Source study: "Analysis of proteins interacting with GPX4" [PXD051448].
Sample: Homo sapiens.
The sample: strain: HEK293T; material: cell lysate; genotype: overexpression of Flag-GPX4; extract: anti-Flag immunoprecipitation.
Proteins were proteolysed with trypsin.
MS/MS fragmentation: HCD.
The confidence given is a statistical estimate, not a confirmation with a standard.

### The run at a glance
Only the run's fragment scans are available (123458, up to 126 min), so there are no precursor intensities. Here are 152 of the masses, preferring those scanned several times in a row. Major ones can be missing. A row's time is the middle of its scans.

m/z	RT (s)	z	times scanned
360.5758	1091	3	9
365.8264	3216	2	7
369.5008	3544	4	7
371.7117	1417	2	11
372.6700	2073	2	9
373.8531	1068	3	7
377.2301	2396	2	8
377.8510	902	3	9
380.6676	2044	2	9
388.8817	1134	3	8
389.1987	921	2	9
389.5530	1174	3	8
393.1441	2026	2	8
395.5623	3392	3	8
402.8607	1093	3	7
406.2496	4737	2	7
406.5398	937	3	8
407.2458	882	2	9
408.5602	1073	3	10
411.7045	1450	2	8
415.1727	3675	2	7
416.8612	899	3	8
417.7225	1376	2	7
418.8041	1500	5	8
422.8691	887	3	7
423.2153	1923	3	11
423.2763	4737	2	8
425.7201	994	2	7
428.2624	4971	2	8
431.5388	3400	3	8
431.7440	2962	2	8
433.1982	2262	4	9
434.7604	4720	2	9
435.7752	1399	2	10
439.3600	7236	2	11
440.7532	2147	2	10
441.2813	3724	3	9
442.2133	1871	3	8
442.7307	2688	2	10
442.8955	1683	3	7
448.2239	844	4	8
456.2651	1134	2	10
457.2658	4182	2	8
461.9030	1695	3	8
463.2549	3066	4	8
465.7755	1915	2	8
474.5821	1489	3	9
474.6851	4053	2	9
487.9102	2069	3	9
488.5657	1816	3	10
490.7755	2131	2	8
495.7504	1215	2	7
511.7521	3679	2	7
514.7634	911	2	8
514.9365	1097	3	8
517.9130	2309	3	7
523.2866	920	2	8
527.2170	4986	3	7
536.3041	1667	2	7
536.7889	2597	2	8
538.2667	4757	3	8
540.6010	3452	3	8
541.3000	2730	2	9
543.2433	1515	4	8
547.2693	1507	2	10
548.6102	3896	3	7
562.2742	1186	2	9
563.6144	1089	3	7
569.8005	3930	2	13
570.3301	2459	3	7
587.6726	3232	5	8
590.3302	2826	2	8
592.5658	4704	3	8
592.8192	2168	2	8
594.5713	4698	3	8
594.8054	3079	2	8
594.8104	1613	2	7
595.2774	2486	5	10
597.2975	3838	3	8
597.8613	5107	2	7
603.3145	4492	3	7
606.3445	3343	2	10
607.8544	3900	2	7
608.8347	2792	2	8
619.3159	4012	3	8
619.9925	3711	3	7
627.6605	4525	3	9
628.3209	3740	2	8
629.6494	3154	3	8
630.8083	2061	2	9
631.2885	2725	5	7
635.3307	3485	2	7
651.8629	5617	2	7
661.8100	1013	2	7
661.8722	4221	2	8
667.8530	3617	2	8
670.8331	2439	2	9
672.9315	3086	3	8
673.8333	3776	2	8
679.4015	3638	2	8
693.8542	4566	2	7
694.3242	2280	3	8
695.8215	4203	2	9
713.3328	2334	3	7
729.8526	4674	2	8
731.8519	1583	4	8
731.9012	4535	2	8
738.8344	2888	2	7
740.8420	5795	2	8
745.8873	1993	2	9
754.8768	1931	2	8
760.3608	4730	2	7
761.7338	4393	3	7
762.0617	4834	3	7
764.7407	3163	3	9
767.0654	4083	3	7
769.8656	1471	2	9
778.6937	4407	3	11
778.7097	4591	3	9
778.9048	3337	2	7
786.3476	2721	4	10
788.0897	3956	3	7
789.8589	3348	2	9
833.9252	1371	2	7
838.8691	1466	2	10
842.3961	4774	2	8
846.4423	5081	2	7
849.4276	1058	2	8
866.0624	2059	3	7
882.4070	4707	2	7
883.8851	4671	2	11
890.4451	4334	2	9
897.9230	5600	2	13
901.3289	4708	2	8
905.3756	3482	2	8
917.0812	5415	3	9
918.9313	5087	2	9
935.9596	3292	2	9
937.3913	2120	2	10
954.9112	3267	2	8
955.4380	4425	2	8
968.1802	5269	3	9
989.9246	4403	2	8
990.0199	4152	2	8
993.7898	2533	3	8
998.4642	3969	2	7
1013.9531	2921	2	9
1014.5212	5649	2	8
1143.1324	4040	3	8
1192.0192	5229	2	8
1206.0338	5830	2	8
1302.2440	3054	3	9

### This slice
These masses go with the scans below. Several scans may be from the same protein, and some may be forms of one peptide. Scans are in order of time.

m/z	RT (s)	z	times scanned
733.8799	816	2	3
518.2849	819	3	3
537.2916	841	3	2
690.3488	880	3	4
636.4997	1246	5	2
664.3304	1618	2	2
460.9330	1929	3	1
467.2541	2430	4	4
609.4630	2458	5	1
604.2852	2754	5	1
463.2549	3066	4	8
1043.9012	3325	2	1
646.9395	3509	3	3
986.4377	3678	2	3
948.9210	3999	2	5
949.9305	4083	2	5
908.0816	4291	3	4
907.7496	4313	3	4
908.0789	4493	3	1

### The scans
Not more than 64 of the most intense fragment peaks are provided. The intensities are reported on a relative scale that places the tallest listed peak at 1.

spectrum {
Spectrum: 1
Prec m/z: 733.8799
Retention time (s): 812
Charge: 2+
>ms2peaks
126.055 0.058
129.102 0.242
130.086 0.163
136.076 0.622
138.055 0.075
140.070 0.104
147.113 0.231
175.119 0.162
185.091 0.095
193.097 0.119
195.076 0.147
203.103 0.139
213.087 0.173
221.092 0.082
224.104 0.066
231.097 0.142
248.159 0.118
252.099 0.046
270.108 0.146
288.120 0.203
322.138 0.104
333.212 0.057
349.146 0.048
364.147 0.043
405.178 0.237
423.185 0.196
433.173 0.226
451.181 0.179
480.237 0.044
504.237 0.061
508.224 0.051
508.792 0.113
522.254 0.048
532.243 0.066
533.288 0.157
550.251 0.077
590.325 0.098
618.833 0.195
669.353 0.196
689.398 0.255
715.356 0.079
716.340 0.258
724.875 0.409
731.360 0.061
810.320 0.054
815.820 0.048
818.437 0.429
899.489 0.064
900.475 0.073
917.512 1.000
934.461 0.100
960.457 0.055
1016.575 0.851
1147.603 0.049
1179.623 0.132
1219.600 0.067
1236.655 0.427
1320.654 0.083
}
Match: ETGYVVERPSTTK
Match probability: 99%
Alternatives: n/a
Protein: Bcl-2-associated transcription factor 1 (BCLAF1, Q9NYF8)
What each peak is:
m/z 147.113: y1
m/z 248.159: y2
m/z 533.288: y5
m/z 689.398: y6
m/z 818.437: y7
m/z 917.512: y8
m/z 1016.575: y9
m/z 508.792: y9^2
m/z 1179.623: y10
m/z 590.325: y10^2
m/z 1236.655: y11
m/z 618.833: y11^2
m/z 669.353: y12^2
m/z 231.097: b2
m/z 288.120: b3
m/z 451.181: b4
m/z 550.251: b5
m/z 934.461: b8
m/z 1219.600: b11
m/z 1320.654: b12
m/z 129.102: y1-H2O
m/z 130.086: y1-NH3
m/z 899.489: y8-H2O
m/z 900.475: y8-NH3
m/z 213.087: b2-H2O
m/z 270.108: b3-H2O
m/z 433.173: b4-H2O
m/z 532.243: b5-H2O
m/z 203.103: a2
m/z 423.185: a4
m/z 522.254: a5
m/z 724.875: prec-H2O^2
m/z 185.091: PS internal
m/z 193.097: GY-CO internal
m/z 221.092: GY internal
m/z 322.138: TGY internal
m/z 136.076: imm(Y)

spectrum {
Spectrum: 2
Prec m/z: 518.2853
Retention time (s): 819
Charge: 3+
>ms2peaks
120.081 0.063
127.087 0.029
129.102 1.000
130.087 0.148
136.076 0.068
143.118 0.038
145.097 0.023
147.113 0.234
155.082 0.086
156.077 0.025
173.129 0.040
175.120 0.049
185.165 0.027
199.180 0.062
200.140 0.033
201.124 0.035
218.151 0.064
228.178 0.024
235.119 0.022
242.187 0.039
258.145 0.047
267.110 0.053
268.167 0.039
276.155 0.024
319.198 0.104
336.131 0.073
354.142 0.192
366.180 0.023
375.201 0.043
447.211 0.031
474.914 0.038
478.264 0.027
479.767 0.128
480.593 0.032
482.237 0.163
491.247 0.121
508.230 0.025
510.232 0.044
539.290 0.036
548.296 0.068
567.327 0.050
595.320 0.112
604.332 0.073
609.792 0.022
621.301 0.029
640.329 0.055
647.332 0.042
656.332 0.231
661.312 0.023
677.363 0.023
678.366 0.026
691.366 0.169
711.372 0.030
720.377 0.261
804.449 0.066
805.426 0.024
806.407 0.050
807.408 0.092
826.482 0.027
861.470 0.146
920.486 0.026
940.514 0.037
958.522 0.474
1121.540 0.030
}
Match: IKSEHPGLSIGDTAK
Match probability: 99%
Alternatives: n/a
Protein: High mobility group protein B2 (HMGB2, P26583)
What each peak is:
m/z 147.113: y1
m/z 218.151: y2
m/z 319.198: y3
m/z 491.247: y5
m/z 604.332: y6
m/z 691.366: y7
m/z 804.449: y8
m/z 861.470: y9
m/z 958.522: y10
m/z 479.767: y10^2
m/z 548.296: y11^2
m/z 656.332: y13^2
m/z 720.377: y14^2
m/z 480.593: y14^3
m/z 242.187: b2
m/z 595.320: b5
m/z 375.201: b7^2
m/z 129.102: y1-H2O
m/z 130.087: y1-NH3
m/z 200.140: y2-H2O
m/z 201.124: y2-NH3
m/z 940.514: y10-H2O
m/z 539.290: y11-H2O^2
m/z 647.332: y13-H2O^2
m/z 711.372: y14-H2O^2
m/z 567.327: a5
m/z 127.087: PG-CO internal
m/z 155.082: PG internal
m/z 235.119: HP internal
m/z 258.145: GLS internal
m/z 267.110: EH internal
m/z 268.167: PGL internal
m/z 336.131: SEH-H2O internal
m/z 354.142: SEH internal
m/z 482.237: KSEH internal

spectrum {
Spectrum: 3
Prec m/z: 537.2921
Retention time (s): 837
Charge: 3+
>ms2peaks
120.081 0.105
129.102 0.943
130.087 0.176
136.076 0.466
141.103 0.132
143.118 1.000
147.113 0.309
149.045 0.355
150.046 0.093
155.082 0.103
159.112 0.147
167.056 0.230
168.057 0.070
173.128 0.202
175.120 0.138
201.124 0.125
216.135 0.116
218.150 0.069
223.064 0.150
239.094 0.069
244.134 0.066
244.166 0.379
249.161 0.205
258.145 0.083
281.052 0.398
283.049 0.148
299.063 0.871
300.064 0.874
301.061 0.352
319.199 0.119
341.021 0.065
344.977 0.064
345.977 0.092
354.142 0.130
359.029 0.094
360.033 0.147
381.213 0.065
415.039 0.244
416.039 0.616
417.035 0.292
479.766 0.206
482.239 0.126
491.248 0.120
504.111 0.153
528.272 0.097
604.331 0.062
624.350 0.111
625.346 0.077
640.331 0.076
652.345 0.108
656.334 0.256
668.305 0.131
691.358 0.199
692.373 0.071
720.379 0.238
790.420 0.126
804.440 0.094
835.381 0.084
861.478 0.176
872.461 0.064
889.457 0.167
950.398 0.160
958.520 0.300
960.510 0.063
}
Compared with scan 2, this peptide measures about 57.02 Da heavier. Shared peaks include scan 2's y6, y7, y8, y9, y10, y10^2, y13^2 and y14^2. Shifted by that mass: that scan's b5 to 652.345.
Match: (+57.02)-IKSEHPGLSIGDTAK
Match probability: 85%
Alternatives: n/a
Protein: High mobility group protein B2 (HMGB2, P26583)
What each peak is:
m/z 147.113: y1
m/z 218.150: y2
m/z 319.199: y3
m/z 491.248: y5
m/z 604.331: y6
m/z 691.358: y7
m/z 804.440: y8
m/z 861.478: y9
m/z 958.520: y10
m/z 479.766: y10^2
m/z 656.334: y13^2
m/z 720.379: y14^2
m/z 258.145: b4^2
m/z 652.345: b5
m/z 129.102: y1-H2O
m/z 130.087: y1-NH3
m/z 201.124: y2-NH3
m/z 141.103: b2-H2O^2
m/z 143.118: a1
m/z 624.350: a5
m/z 354.142: SEH internal
m/z 482.239: KSEH internal

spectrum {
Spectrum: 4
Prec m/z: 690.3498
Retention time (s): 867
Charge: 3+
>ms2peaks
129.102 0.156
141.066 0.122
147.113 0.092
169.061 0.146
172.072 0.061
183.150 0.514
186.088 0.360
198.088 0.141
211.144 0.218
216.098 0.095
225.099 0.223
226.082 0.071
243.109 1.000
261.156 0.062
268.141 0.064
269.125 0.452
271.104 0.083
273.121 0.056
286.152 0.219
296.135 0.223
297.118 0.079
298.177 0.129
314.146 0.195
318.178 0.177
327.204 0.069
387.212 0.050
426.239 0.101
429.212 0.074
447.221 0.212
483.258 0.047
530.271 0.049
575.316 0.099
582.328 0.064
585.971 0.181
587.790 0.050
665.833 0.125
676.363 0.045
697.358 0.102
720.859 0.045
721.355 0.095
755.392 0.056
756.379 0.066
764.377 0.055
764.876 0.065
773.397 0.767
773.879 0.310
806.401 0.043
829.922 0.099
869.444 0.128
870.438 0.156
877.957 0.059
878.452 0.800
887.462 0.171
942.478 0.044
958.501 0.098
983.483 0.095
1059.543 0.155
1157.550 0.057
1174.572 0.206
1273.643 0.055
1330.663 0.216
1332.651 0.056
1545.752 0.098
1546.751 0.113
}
Match: ANGAPISQGVDTANPTKQ(+0.98)GNK
Match probability: 98%
Alternatives: n/a
What each peak is:
m/z 147.113: y1
m/z 261.156: y2
m/z 318.178: y3
m/z 447.221: y4
m/z 575.316: y5
m/z 676.363: y6
m/z 387.212: y7^2
m/z 887.462: y8
m/z 958.501: y9
m/z 1059.543: y10
m/z 530.271: y10^2
m/z 1174.572: y11
m/z 587.790: y11^2
m/z 1273.643: y12
m/z 1330.663: y13
m/z 665.833: y13^2
m/z 1545.752: y15
m/z 829.922: y16^2
m/z 878.452: y17^2
m/z 942.478: y19^2
m/z 186.088: b2
m/z 243.109: b3
m/z 314.146: b4
m/z 129.102: y1-H2O
m/z 429.212: y4-H2O
m/z 869.444: y8-H2O
m/z 870.438: y8-NH3
m/z 1157.550: y11-NH3
m/z 720.859: y14-H2O^2
m/z 764.377: y15-H2O^2
m/z 169.061: b2-NH3
m/z 225.099: b3-H2O
m/z 226.082: b3-NH3
m/z 296.135: b4-H2O
m/z 297.118: b4-NH3
m/z 286.152: a4
m/z 172.072: NG internal
m/z 183.150: PI-CO internal
m/z 198.088: SQ-H2O internal
m/z 211.144: PI internal
m/z 216.098: SQ internal
m/z 273.121: SQG internal
m/z 298.177: PIS internal
m/z 327.204: PTK internal
m/z 426.239: PISQ internal
m/z 483.258: PISQG internal
m/z 582.328: PISQGV internal
m/z 764.876: y15-H2O^2 isotope
m/z 1546.751: y15 isotope

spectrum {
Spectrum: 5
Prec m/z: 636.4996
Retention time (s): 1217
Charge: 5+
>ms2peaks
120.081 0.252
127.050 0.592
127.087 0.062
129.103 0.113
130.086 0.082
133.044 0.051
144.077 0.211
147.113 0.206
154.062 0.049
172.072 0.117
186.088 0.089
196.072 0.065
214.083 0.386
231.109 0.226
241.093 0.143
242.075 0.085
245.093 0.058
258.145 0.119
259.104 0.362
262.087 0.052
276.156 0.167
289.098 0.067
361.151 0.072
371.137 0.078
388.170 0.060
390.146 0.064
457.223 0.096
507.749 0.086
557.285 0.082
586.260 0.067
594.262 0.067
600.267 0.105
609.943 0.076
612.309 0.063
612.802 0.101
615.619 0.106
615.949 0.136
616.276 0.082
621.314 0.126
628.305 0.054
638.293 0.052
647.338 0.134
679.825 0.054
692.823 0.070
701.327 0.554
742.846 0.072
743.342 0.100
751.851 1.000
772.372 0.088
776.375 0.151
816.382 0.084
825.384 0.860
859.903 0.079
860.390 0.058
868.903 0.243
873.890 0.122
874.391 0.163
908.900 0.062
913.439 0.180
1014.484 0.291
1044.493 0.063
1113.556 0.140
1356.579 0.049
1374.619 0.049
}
Match: no reliable match

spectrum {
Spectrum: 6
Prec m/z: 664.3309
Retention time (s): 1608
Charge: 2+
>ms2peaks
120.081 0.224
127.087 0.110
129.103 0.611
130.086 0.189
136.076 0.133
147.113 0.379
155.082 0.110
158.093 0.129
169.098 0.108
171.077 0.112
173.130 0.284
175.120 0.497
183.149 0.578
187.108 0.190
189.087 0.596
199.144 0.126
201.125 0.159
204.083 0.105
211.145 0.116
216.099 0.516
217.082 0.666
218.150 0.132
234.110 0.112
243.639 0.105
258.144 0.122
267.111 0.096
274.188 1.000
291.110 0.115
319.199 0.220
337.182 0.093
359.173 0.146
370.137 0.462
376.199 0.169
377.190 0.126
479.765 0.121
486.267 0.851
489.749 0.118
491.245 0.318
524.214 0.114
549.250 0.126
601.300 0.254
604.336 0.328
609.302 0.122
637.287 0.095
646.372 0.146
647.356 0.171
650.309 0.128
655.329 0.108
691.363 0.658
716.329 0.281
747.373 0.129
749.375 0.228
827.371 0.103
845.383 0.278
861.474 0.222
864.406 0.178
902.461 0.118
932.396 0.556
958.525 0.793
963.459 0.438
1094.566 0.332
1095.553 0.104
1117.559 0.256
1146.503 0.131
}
Compared with scan 2, this peptide measures about 225.19 Da lighter. Shared peaks include that scan's y2, y3, y5, y6, y7, y9, y10 and y10^2. Shifted by that mass: that scan's b5 to 370.137 (b3 here).
Match: SEH(+15.99)PGLSIGDTAK
Match probability: 90%
Alternatives: n/a
Protein: High mobility group protein B2 (HMGB2, P26583)
What each peak is:
m/z 147.113: y1
m/z 218.150: y2
m/z 319.199: y3
m/z 491.245: y5
m/z 604.336: y6
m/z 691.363: y7
m/z 861.474: y9
m/z 958.525: y10
m/z 479.765: y10^2
m/z 217.082: b2
m/z 370.137: b3
m/z 524.214: b5
m/z 637.287: b6
m/z 129.103: y1-H2O
m/z 130.086: y1-NH3
m/z 201.125: y2-NH3
m/z 337.182: y7-H2O^2
m/z 1094.566: y11-NH3
m/z 189.087: a2
m/z 609.302: a6
m/z 655.329: prec-H2O^2
m/z 258.144: GLS internal

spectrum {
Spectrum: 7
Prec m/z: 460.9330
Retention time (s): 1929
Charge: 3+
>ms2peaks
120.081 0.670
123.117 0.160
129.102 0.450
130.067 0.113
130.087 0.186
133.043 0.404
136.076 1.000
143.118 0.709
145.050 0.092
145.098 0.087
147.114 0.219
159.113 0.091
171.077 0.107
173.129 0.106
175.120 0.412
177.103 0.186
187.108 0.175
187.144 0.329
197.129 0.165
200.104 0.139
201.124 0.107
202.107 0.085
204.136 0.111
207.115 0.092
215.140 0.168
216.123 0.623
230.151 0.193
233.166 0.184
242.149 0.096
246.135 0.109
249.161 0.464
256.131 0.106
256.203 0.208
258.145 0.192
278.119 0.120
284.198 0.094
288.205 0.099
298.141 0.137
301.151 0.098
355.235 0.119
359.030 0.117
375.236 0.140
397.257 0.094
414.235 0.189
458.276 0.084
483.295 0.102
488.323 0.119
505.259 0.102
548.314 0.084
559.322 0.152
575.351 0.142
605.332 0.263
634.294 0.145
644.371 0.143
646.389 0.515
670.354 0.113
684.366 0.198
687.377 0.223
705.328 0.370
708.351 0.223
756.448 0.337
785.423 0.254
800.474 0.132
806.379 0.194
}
Match: (+57.02)-ILAQITGTEHLK
Match probability: 70%
Alternatives: n/a
Protein: PDZ and LIM domain protein 5 (PDLIM5, Q96HC4), if the peptide is right
What each peak is:
m/z 147.114: y1
m/z 397.257: y3
m/z 684.366: y6
m/z 785.423: y7
m/z 284.198: b2
m/z 355.235: b3
m/z 483.295: b4
m/z 129.102: y1-H2O
m/z 130.087: y1-NH3
m/z 143.118: a1
m/z 256.203: a2

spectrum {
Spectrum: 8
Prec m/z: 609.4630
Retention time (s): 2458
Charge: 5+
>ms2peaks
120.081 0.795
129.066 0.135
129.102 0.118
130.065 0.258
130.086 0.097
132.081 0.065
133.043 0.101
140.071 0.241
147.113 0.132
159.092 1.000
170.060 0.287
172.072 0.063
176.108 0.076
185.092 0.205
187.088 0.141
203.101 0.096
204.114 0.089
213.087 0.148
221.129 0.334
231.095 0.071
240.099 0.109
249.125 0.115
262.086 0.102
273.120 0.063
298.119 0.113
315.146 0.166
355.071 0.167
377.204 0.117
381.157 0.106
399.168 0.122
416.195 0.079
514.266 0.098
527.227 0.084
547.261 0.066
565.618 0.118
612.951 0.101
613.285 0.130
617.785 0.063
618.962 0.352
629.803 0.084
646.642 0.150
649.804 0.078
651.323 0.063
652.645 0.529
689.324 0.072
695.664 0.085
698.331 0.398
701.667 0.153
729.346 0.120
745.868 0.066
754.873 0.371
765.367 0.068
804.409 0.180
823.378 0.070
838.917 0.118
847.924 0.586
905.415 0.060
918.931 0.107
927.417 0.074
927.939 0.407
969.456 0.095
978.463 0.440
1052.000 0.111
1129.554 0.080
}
Match: WTHDKYQGDGIVEDEEETM(+15.99)ENNEEK selected as M+2
Match probability: 45%
Alternatives: n/a
Protein: Bcl-2-associated transcription factor 1 (BCLAF1, Q9NYF8), if the peptide is right
What each peak is:
m/z 147.113: y1
m/z 203.101: y3^2
m/z 416.195: b6^2
m/z 765.367: b13^2
m/z 129.102: y1-H2O
m/z 130.086: y1-NH3
m/z 159.092: imm(W)

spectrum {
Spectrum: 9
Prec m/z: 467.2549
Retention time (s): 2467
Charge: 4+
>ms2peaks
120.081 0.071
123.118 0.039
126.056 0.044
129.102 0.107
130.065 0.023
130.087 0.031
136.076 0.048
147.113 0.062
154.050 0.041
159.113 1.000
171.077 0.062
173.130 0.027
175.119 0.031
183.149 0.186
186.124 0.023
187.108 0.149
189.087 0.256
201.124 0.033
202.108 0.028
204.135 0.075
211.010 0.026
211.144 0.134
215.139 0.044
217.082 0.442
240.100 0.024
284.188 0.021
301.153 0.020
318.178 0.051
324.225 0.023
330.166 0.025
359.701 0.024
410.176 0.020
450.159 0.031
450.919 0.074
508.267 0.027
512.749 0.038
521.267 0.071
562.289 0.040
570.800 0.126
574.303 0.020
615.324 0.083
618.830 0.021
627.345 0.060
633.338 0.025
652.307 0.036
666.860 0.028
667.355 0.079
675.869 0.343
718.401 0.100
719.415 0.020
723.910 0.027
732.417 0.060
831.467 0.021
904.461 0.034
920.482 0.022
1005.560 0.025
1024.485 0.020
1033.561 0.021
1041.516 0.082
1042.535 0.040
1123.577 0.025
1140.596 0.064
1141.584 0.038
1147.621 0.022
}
Match: SVSELPIVHRDW(+15.99)LNGK
Match probability: 70%
Alternatives: n/a
What each peak is:
m/z 147.113: y1
m/z 204.135: y2
m/z 318.178: y3
m/z 633.338: y5
m/z 904.461: y7
m/z 1041.516: y8
m/z 521.267: y8^2
m/z 1140.596: y9
m/z 570.800: y9^2
m/z 627.345: y10^2
m/z 675.869: y11^2
m/z 450.919: y11^3
m/z 732.417: y12^2
m/z 187.108: b2
m/z 129.102: y1-H2O
m/z 130.087: y1-NH3
m/z 186.124: y2-H2O
m/z 301.153: y3-NH3
m/z 512.749: y8-NH3^2
m/z 1123.577: y9-NH3
m/z 562.289: y9-NH3^2
m/z 618.830: y10-NH3^2
m/z 666.860: y11-H2O^2
m/z 667.355: y11-NH3^2
m/z 159.113: a2
m/z 183.149: LP-CO internal
m/z 189.087: SE-CO internal
m/z 211.144: LP internal
m/z 217.082: SE internal
m/z 330.166: SEL internal
m/z 508.267: VHRD internal
m/z 718.401: PIVHRD internal

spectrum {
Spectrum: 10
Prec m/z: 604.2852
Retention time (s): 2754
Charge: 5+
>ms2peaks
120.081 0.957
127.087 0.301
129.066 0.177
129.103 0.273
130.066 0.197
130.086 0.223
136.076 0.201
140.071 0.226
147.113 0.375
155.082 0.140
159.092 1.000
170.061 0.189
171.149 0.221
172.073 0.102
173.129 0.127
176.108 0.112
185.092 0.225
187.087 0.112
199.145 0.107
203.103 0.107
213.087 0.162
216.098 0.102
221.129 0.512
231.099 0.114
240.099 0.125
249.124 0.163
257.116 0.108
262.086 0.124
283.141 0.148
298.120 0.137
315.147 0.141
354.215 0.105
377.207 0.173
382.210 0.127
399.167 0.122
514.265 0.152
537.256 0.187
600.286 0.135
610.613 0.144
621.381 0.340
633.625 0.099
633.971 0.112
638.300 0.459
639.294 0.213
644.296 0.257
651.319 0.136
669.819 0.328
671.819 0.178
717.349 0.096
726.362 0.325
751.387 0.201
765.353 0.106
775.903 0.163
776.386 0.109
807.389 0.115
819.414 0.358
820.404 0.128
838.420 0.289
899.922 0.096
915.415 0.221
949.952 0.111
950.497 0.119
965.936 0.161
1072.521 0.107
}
Match: EKWQQGNTFTC(+57.02)SVLHEGLHNHHTEK
Match probability: 90%
Alternatives: n/a
What each peak is:
m/z 147.113: y1
m/z 377.207: y3
m/z 514.265: y4
m/z 651.319: y5
m/z 765.353: y6
m/z 1072.521: y9
m/z 669.819: y11^2
m/z 726.362: y12^2
m/z 775.903: y13^2
m/z 819.414: y14^2
m/z 949.952: y16^2
m/z 633.625: y16^3
m/z 129.103: y1-H2O
m/z 130.086: y1-NH3
m/z 130.066: y2-NH3^2
m/z 249.124: y4-NH3^2
m/z 717.349: y12-H2O^2
m/z 899.922: b15-H2O^2
m/z 120.081: imm(F)
m/z 159.092: imm(W)

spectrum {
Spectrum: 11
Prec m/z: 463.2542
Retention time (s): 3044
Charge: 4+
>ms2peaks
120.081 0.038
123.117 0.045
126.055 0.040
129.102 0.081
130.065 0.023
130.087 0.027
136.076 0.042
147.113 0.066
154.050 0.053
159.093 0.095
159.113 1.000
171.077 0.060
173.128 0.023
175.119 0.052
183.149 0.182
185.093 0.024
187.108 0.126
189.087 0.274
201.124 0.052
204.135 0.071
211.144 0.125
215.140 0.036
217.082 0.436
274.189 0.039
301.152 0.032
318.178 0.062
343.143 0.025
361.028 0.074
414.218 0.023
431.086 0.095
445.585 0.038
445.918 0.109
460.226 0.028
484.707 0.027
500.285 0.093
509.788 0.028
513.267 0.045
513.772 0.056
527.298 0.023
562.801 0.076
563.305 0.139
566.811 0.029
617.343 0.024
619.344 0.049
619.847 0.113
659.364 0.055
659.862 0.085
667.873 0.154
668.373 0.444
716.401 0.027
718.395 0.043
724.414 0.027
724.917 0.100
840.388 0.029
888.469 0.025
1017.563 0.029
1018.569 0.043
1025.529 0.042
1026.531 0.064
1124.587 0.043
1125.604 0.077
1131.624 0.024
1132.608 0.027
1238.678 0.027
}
Match: SVSELPIVHRDWLNGK
Match probability: 99%
Alternatives: n/a
What each peak is:
m/z 147.113: y1
m/z 204.135: y2
m/z 318.178: y3
m/z 617.343: y5
m/z 888.469: y7
m/z 1025.529: y8
m/z 513.267: y8^2
m/z 562.801: y9^2
m/z 619.344: y10^2
m/z 667.873: y11^2
m/z 445.585: y11^3
m/z 724.414: y12^2
m/z 187.108: b2
m/z 129.102: y1-H2O
m/z 130.087: y1-NH3
m/z 301.152: y3-NH3
m/z 659.364: y11-NH3^2
m/z 159.113: a2
m/z 159.093: imm(W)
m/z 513.772: y8^2 isotope
m/z 659.862: y11-NH3^2 isotope

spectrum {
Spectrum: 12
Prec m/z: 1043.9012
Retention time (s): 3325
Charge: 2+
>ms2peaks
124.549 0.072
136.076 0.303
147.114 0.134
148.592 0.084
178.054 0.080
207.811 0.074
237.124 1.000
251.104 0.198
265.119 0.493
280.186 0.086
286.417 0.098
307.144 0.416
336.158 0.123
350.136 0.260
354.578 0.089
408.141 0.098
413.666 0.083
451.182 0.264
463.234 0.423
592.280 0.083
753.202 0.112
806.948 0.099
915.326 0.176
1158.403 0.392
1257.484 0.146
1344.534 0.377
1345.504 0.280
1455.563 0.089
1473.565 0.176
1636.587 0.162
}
Match: TYADYESVNEC(+57.02)M(+31.99)EGVC(+57.02)K
Match probability: 90%
Alternatives: n/a
Protein: Enhancer of rudimentary homolog (ERH, P84090)
What each peak is:
m/z 147.114: y1
m/z 307.144: y2
m/z 463.234: y4
m/z 592.280: y5
m/z 915.326: y7
m/z 1158.403: y9
m/z 1257.484: y10
m/z 1344.534: y11
m/z 1473.565: y12
m/z 265.119: b2
m/z 336.158: b3
m/z 451.182: b4
m/z 1455.563: y12-H2O
m/z 237.124: a2
m/z 350.136: YAD internal
m/z 408.141: DYE internal
m/z 136.076: imm(Y)

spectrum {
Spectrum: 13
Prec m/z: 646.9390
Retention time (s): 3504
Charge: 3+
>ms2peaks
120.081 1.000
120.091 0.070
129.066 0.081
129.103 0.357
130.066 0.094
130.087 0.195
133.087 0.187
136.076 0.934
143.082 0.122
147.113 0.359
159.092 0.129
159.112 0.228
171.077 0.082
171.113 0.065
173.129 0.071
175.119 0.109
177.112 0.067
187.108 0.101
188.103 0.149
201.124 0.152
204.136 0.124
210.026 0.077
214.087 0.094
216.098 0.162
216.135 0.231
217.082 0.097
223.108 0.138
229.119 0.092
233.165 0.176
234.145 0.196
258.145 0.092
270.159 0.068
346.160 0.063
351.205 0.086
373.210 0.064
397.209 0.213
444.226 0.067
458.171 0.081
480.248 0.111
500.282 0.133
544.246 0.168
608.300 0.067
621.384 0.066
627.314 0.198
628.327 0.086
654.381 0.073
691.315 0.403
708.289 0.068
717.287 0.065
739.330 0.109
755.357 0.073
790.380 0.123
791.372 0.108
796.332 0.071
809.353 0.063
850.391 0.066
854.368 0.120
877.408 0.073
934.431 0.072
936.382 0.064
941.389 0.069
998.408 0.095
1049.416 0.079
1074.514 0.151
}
Match: NTATVLDSDGSYFM(+15.99)YSK and an aluminium ion in place of three protons (+23.958 Da), position not fixed by the fragments
Match probability: 90%
Alternatives: n/a
What each peak is:
m/z 147.113: y1
m/z 234.145: y2
m/z 397.209: y3
m/z 544.246: y4
m/z 691.315: y5
m/z 346.160: y5^2
m/z 854.368: y6
m/z 216.098: b2
m/z 739.330: b7
m/z 941.389: b9
m/z 998.408: b10
m/z 129.103: y1-H2O
m/z 130.087: y1-NH3
m/z 216.135: y2-H2O
m/z 480.248: y4-CH4SO
m/z 627.314: y5-CH4SO
m/z 790.380: y6-CH4SO
m/z 877.408: y7-CH4SO
m/z 934.431: y8-CH4SO
m/z 188.103: a2
m/z 173.129: TV-CO internal
m/z 201.124: TV internal
m/z 373.210: TATV internal
m/z 120.081: imm(F)
m/z 136.076: imm(Y)

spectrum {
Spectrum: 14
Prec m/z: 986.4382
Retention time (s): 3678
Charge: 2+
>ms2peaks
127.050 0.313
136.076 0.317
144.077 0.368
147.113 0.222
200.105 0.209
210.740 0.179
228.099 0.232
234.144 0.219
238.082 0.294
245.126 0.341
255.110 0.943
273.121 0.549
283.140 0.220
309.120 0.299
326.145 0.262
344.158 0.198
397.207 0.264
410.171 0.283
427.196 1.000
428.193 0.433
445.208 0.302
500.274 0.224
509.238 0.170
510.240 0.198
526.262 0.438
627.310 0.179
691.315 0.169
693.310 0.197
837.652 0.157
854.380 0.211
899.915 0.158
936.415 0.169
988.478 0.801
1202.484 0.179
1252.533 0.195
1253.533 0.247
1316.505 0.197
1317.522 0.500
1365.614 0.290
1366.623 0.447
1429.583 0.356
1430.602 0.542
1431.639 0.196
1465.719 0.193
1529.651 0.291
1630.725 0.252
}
Relative to scan 13, the neutral mass is about 33.07 Da heavier. Shared peaks include scan 13's y1, y2, y3, y5 and y6.
Match: (+57.02)-NTATVLDSDGSYFM(+15.99)YSK
Match probability: 75%
Alternatives: n/a
What each peak is:
m/z 147.113: y1
m/z 234.144: y2
m/z 397.207: y3
m/z 691.315: y5
m/z 854.380: y6
m/z 273.121: b2
m/z 344.158: b3
m/z 445.208: b4
m/z 255.110: b2-H2O
m/z 326.145: b3-H2O
m/z 427.196: b4-H2O
m/z 526.262: b5-H2O
m/z 144.077: a1
m/z 245.126: a2
m/z 136.076: imm(Y)

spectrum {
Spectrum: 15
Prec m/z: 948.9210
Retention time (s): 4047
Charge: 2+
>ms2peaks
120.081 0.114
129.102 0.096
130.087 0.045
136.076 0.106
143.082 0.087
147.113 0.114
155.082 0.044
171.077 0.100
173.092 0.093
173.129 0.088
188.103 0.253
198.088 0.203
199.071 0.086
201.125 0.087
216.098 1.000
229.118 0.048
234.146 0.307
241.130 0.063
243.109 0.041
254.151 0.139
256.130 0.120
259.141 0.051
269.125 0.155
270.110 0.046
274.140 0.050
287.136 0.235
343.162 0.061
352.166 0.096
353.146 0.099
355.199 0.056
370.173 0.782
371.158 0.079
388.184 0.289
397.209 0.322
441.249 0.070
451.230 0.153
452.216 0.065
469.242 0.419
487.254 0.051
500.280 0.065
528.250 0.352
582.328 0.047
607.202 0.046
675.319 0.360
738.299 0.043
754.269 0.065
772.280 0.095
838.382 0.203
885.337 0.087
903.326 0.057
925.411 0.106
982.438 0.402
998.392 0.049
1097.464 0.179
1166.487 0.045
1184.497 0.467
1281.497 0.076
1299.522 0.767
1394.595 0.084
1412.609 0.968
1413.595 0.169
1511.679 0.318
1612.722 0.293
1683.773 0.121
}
Match: not identified

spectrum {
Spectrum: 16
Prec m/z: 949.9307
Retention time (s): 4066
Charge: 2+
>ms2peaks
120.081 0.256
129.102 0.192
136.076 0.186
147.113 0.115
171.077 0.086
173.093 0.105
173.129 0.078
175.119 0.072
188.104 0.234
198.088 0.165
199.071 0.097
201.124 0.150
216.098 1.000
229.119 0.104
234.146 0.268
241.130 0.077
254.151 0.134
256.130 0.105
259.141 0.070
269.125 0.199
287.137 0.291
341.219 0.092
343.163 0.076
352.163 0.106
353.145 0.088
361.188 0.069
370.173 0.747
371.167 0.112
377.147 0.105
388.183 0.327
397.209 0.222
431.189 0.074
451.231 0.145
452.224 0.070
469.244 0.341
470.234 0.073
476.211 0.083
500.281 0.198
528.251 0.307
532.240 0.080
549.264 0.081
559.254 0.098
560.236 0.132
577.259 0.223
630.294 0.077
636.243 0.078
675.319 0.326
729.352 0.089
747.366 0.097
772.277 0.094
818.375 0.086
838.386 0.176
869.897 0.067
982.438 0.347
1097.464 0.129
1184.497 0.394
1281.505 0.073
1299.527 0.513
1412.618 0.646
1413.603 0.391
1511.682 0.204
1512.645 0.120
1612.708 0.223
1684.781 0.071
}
Relative to scan 13, the neutral mass is about 39.95 Da lighter. Shared peaks include scan 13's b2, y1, y2 and y3.
Match: NTATVLDSDGSYFMYSK
Match probability: 99%
Alternatives: n/a
What each peak is:
m/z 147.113: y1
m/z 234.146: y2
m/z 397.209: y3
m/z 528.251: y4
m/z 675.319: y5
m/z 838.386: y6
m/z 982.438: y8
m/z 1097.464: y9
m/z 1184.497: y10
m/z 1299.527: y11
m/z 1412.618: y12
m/z 1511.682: y13
m/z 1612.708: y14
m/z 216.098: b2
m/z 287.137: b3
m/z 388.183: b4
m/z 129.102: y1-H2O
m/z 1281.505: y11-H2O
m/z 198.088: b2-H2O
m/z 199.071: b2-NH3
m/z 269.125: b3-H2O
m/z 370.173: b4-H2O
m/z 469.244: b5-H2O
m/z 188.104: a2
m/z 259.141: a3
m/z 173.093: TA internal
m/z 173.129: TV-CO internal
m/z 201.124: TV internal
m/z 229.119: LD internal
m/z 120.081: imm(F)
m/z 136.076: imm(Y)

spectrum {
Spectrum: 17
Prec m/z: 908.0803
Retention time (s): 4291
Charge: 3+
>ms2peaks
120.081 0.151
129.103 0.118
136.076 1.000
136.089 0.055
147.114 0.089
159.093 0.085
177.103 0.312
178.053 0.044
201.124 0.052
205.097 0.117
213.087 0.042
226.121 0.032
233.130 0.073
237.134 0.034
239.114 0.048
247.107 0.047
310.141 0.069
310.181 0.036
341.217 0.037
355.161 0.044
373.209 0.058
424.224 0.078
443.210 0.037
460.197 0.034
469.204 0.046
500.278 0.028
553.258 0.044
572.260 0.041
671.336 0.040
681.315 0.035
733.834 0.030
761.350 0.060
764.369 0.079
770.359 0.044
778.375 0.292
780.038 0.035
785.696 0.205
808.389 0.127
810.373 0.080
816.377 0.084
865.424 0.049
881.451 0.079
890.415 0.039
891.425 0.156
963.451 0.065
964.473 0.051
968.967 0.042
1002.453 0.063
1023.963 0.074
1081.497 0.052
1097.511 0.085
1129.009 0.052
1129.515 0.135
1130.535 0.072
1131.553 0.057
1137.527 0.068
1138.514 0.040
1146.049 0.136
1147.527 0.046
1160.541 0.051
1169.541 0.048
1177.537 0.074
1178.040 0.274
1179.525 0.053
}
Match: GFYPPDIYTEWKM(+15.99)N(+0.98)GQPQENYK
Match probability: 85%
Alternatives: GFYPPDIYTEW(+15.99)KMN(+0.98)GQPQENYK, probability 5%
Localization is not certain.
What each peak is (top candidate):
m/z 147.114: y1
m/z 310.181: y2
m/z 424.224: y3
m/z 553.258: y4
m/z 681.315: y5
m/z 778.375: y6
m/z 963.451: y8
m/z 770.359: y12^2
m/z 1129.515: y18^2
m/z 1178.040: y19^2
m/z 785.696: y19^3
m/z 205.097: b2
m/z 129.103: y1-H2O
m/z 761.350: y6-NH3
m/z 1097.511: y18-CH4SO^2
m/z 1169.541: y19-NH3^2
m/z 177.103: a2
m/z 213.087: PD internal
m/z 226.121: QP internal
m/z 310.141: PPD internal
m/z 355.161: PQE internal
m/z 469.204: PQEN internal
m/z 120.081: imm(F)
m/z 136.076: imm(Y)
m/z 159.093: imm(W)

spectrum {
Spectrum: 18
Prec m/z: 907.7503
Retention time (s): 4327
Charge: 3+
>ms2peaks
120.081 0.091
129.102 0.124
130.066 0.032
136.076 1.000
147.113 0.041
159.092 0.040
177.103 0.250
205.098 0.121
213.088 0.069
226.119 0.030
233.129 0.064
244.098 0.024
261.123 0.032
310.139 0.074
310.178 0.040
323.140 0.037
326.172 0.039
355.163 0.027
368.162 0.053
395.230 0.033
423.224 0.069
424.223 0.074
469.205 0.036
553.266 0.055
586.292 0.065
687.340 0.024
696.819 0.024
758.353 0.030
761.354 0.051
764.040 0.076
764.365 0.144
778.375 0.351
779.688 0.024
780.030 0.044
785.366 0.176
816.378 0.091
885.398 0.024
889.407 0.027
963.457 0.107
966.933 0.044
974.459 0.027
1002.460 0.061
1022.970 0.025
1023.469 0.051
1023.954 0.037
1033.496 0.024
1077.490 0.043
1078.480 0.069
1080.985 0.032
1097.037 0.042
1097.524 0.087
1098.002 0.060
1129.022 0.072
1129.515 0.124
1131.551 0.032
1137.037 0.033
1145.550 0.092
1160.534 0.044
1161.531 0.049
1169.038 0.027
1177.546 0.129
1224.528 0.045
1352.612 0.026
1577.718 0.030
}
Compared with scan 17, the neutral mass is about 0.99 Da lighter. Shared peaks include scan 17's b2, y1, y2, y3, y4, y6 and y8. Moved by the same mass, divided by the ion's charge: that scan's y18^2 to 1129.022, y19^2 to 1177.546, y19^3 to 785.366.
Match: GFYPPDIYTEWKM(+15.99)NGQPQENYK
Match probability: 99%
Alternatives: n/a
What each peak is:
m/z 147.113: y1
m/z 310.178: y2
m/z 424.223: y3
m/z 553.266: y4
m/z 778.375: y6
m/z 963.457: y8
m/z 1077.490: y9
m/z 1224.528: y10
m/z 1352.612: y11
m/z 1022.970: y16^2
m/z 1129.022: y18^2
m/z 1177.546: y19^2
m/z 785.366: y19^3
m/z 205.098: b2
m/z 368.162: b3
m/z 129.102: y1-H2O
m/z 761.354: y6-NH3
m/z 889.407: y7-NH3
m/z 1160.534: y10-CH4SO
m/z 1145.550: y19-CH4SO^2
m/z 1169.038: y19-NH3^2
m/z 177.103: a2
m/z 213.088: PD internal
m/z 226.119: QP internal
m/z 233.129: YP-CO internal
m/z 261.123: YP internal
m/z 310.139: PPD internal
m/z 326.172: PDI internal
m/z 355.163: PQE internal
m/z 423.224: PPDI internal
m/z 469.205: PQEN internal
m/z 586.292: PPDIY internal
m/z 687.340: PPDIYT internal
m/z 120.081: imm(F)
m/z 136.076: imm(Y)
m/z 159.092: imm(W)
m/z 1023.469: y16^2 isotope
m/z 1129.515: y18^2 isotope
m/z 1161.531: y10-CH4SO isotope

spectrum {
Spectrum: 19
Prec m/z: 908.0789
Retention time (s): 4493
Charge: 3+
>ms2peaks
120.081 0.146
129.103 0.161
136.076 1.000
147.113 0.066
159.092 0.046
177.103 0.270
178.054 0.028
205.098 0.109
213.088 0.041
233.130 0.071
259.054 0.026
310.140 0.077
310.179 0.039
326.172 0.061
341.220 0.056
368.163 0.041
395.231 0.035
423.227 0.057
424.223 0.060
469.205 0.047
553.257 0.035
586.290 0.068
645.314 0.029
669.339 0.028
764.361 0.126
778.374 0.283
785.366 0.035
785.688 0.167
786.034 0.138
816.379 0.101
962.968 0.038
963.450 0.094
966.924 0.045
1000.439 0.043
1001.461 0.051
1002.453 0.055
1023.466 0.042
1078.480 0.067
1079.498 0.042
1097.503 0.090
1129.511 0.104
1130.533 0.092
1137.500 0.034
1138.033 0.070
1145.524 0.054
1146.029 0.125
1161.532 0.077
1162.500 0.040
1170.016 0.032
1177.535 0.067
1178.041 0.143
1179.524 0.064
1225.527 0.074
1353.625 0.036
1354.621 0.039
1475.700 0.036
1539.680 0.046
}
Same precursor as scan 17, but 3 min later. Shared peaks include that scan's y1, y2, y3, y4, y6, y8, y18^2 and y19^2.
Match: GFYPPDIYTEWKM(+15.99)N(+0.98)GQPQENYK
Match probability: 98%
Alternatives: n/a
What each peak is:
m/z 147.113: y1
m/z 310.179: y2
m/z 424.223: y3
m/z 553.257: y4
m/z 778.374: y6
m/z 963.450: y8
m/z 1078.480: y9
m/z 1225.527: y10
m/z 1353.625: y11
m/z 1539.680: y12
m/z 966.924: y15^2
m/z 1023.466: y16^2
m/z 1129.511: y18^2
m/z 1178.041: y19^2
m/z 205.098: b2
m/z 368.163: b3
m/z 129.103: y1-H2O
m/z 1475.700: y12-CH4SO
m/z 177.103: a2
m/z 213.088: PD internal
m/z 310.140: PPD internal
m/z 326.172: PDI internal
m/z 423.227: PPDI internal
m/z 469.205: PQEN internal
m/z 586.290: PPDIY internal
m/z 120.081: imm(F)
m/z 136.076: imm(Y)
m/z 159.092: imm(W)
m/z 1354.621: y11 isotope

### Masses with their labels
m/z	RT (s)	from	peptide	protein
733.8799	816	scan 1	ETGYVVERPSTTK	BCLAF1
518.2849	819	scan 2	IKSEHPGLSIGDTAK	HMGB2
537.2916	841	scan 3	(+57.02)-IKSEHPGLSIGDTAK	HMGB2
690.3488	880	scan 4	ANGAPISQGVDTANPTKQ(+0.98)GNK	-
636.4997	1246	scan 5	unlabelled	-
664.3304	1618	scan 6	SEH(+15.99)PGLSIGDTAK	HMGB2
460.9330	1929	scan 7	(+57.02)-ILAQITGTEHLK (uncertain)	PDLIM5, if the peptide is right
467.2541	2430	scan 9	SVSELPIVHRDW(+15.99)LNGK (uncertain)	-
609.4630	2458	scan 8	WTHDKYQGDGIVEDEEETM(+15.99)ENNEEK selected as M+2 (only a guess)	BCLAF1, if the peptide is right
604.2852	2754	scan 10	EKWQQGNTFTC(+57.02)SVLHEGLHNHHTEK	-
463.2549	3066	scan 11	SVSELPIVHRDWLNGK	-
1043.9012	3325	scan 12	TYADYESVNEC(+57.02)M(+31.99)EGVC(+57.02)K	ERH
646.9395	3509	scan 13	NTATVLDSDGSYFM(+15.99)YSK with an aluminium ion in place of three protons (+23.958 Da) (unlocalised)	-
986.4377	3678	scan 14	(+57.02)-NTATVLDSDGSYFM(+15.99)YSK (uncertain)	-
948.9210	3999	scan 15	unlabelled	-
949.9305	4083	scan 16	NTATVLDSDGSYFMYSK	-
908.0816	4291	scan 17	GFYPPDIYTEWKM(+15.99)N(+0.98)GQPQENYK (site uncertain)	-
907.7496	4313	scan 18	GFYPPDIYTEWKM(+15.99)NGQPQENYK	-
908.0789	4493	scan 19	GFYPPDIYTEWKM(+15.99)N(+0.98)GQPQENYK	-

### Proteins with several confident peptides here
- Scans 2, 3 and 6: 2 peptides of High mobility group protein B2 (HMGB2, P26583). These scans cover residues 113-127 of its 209 residues.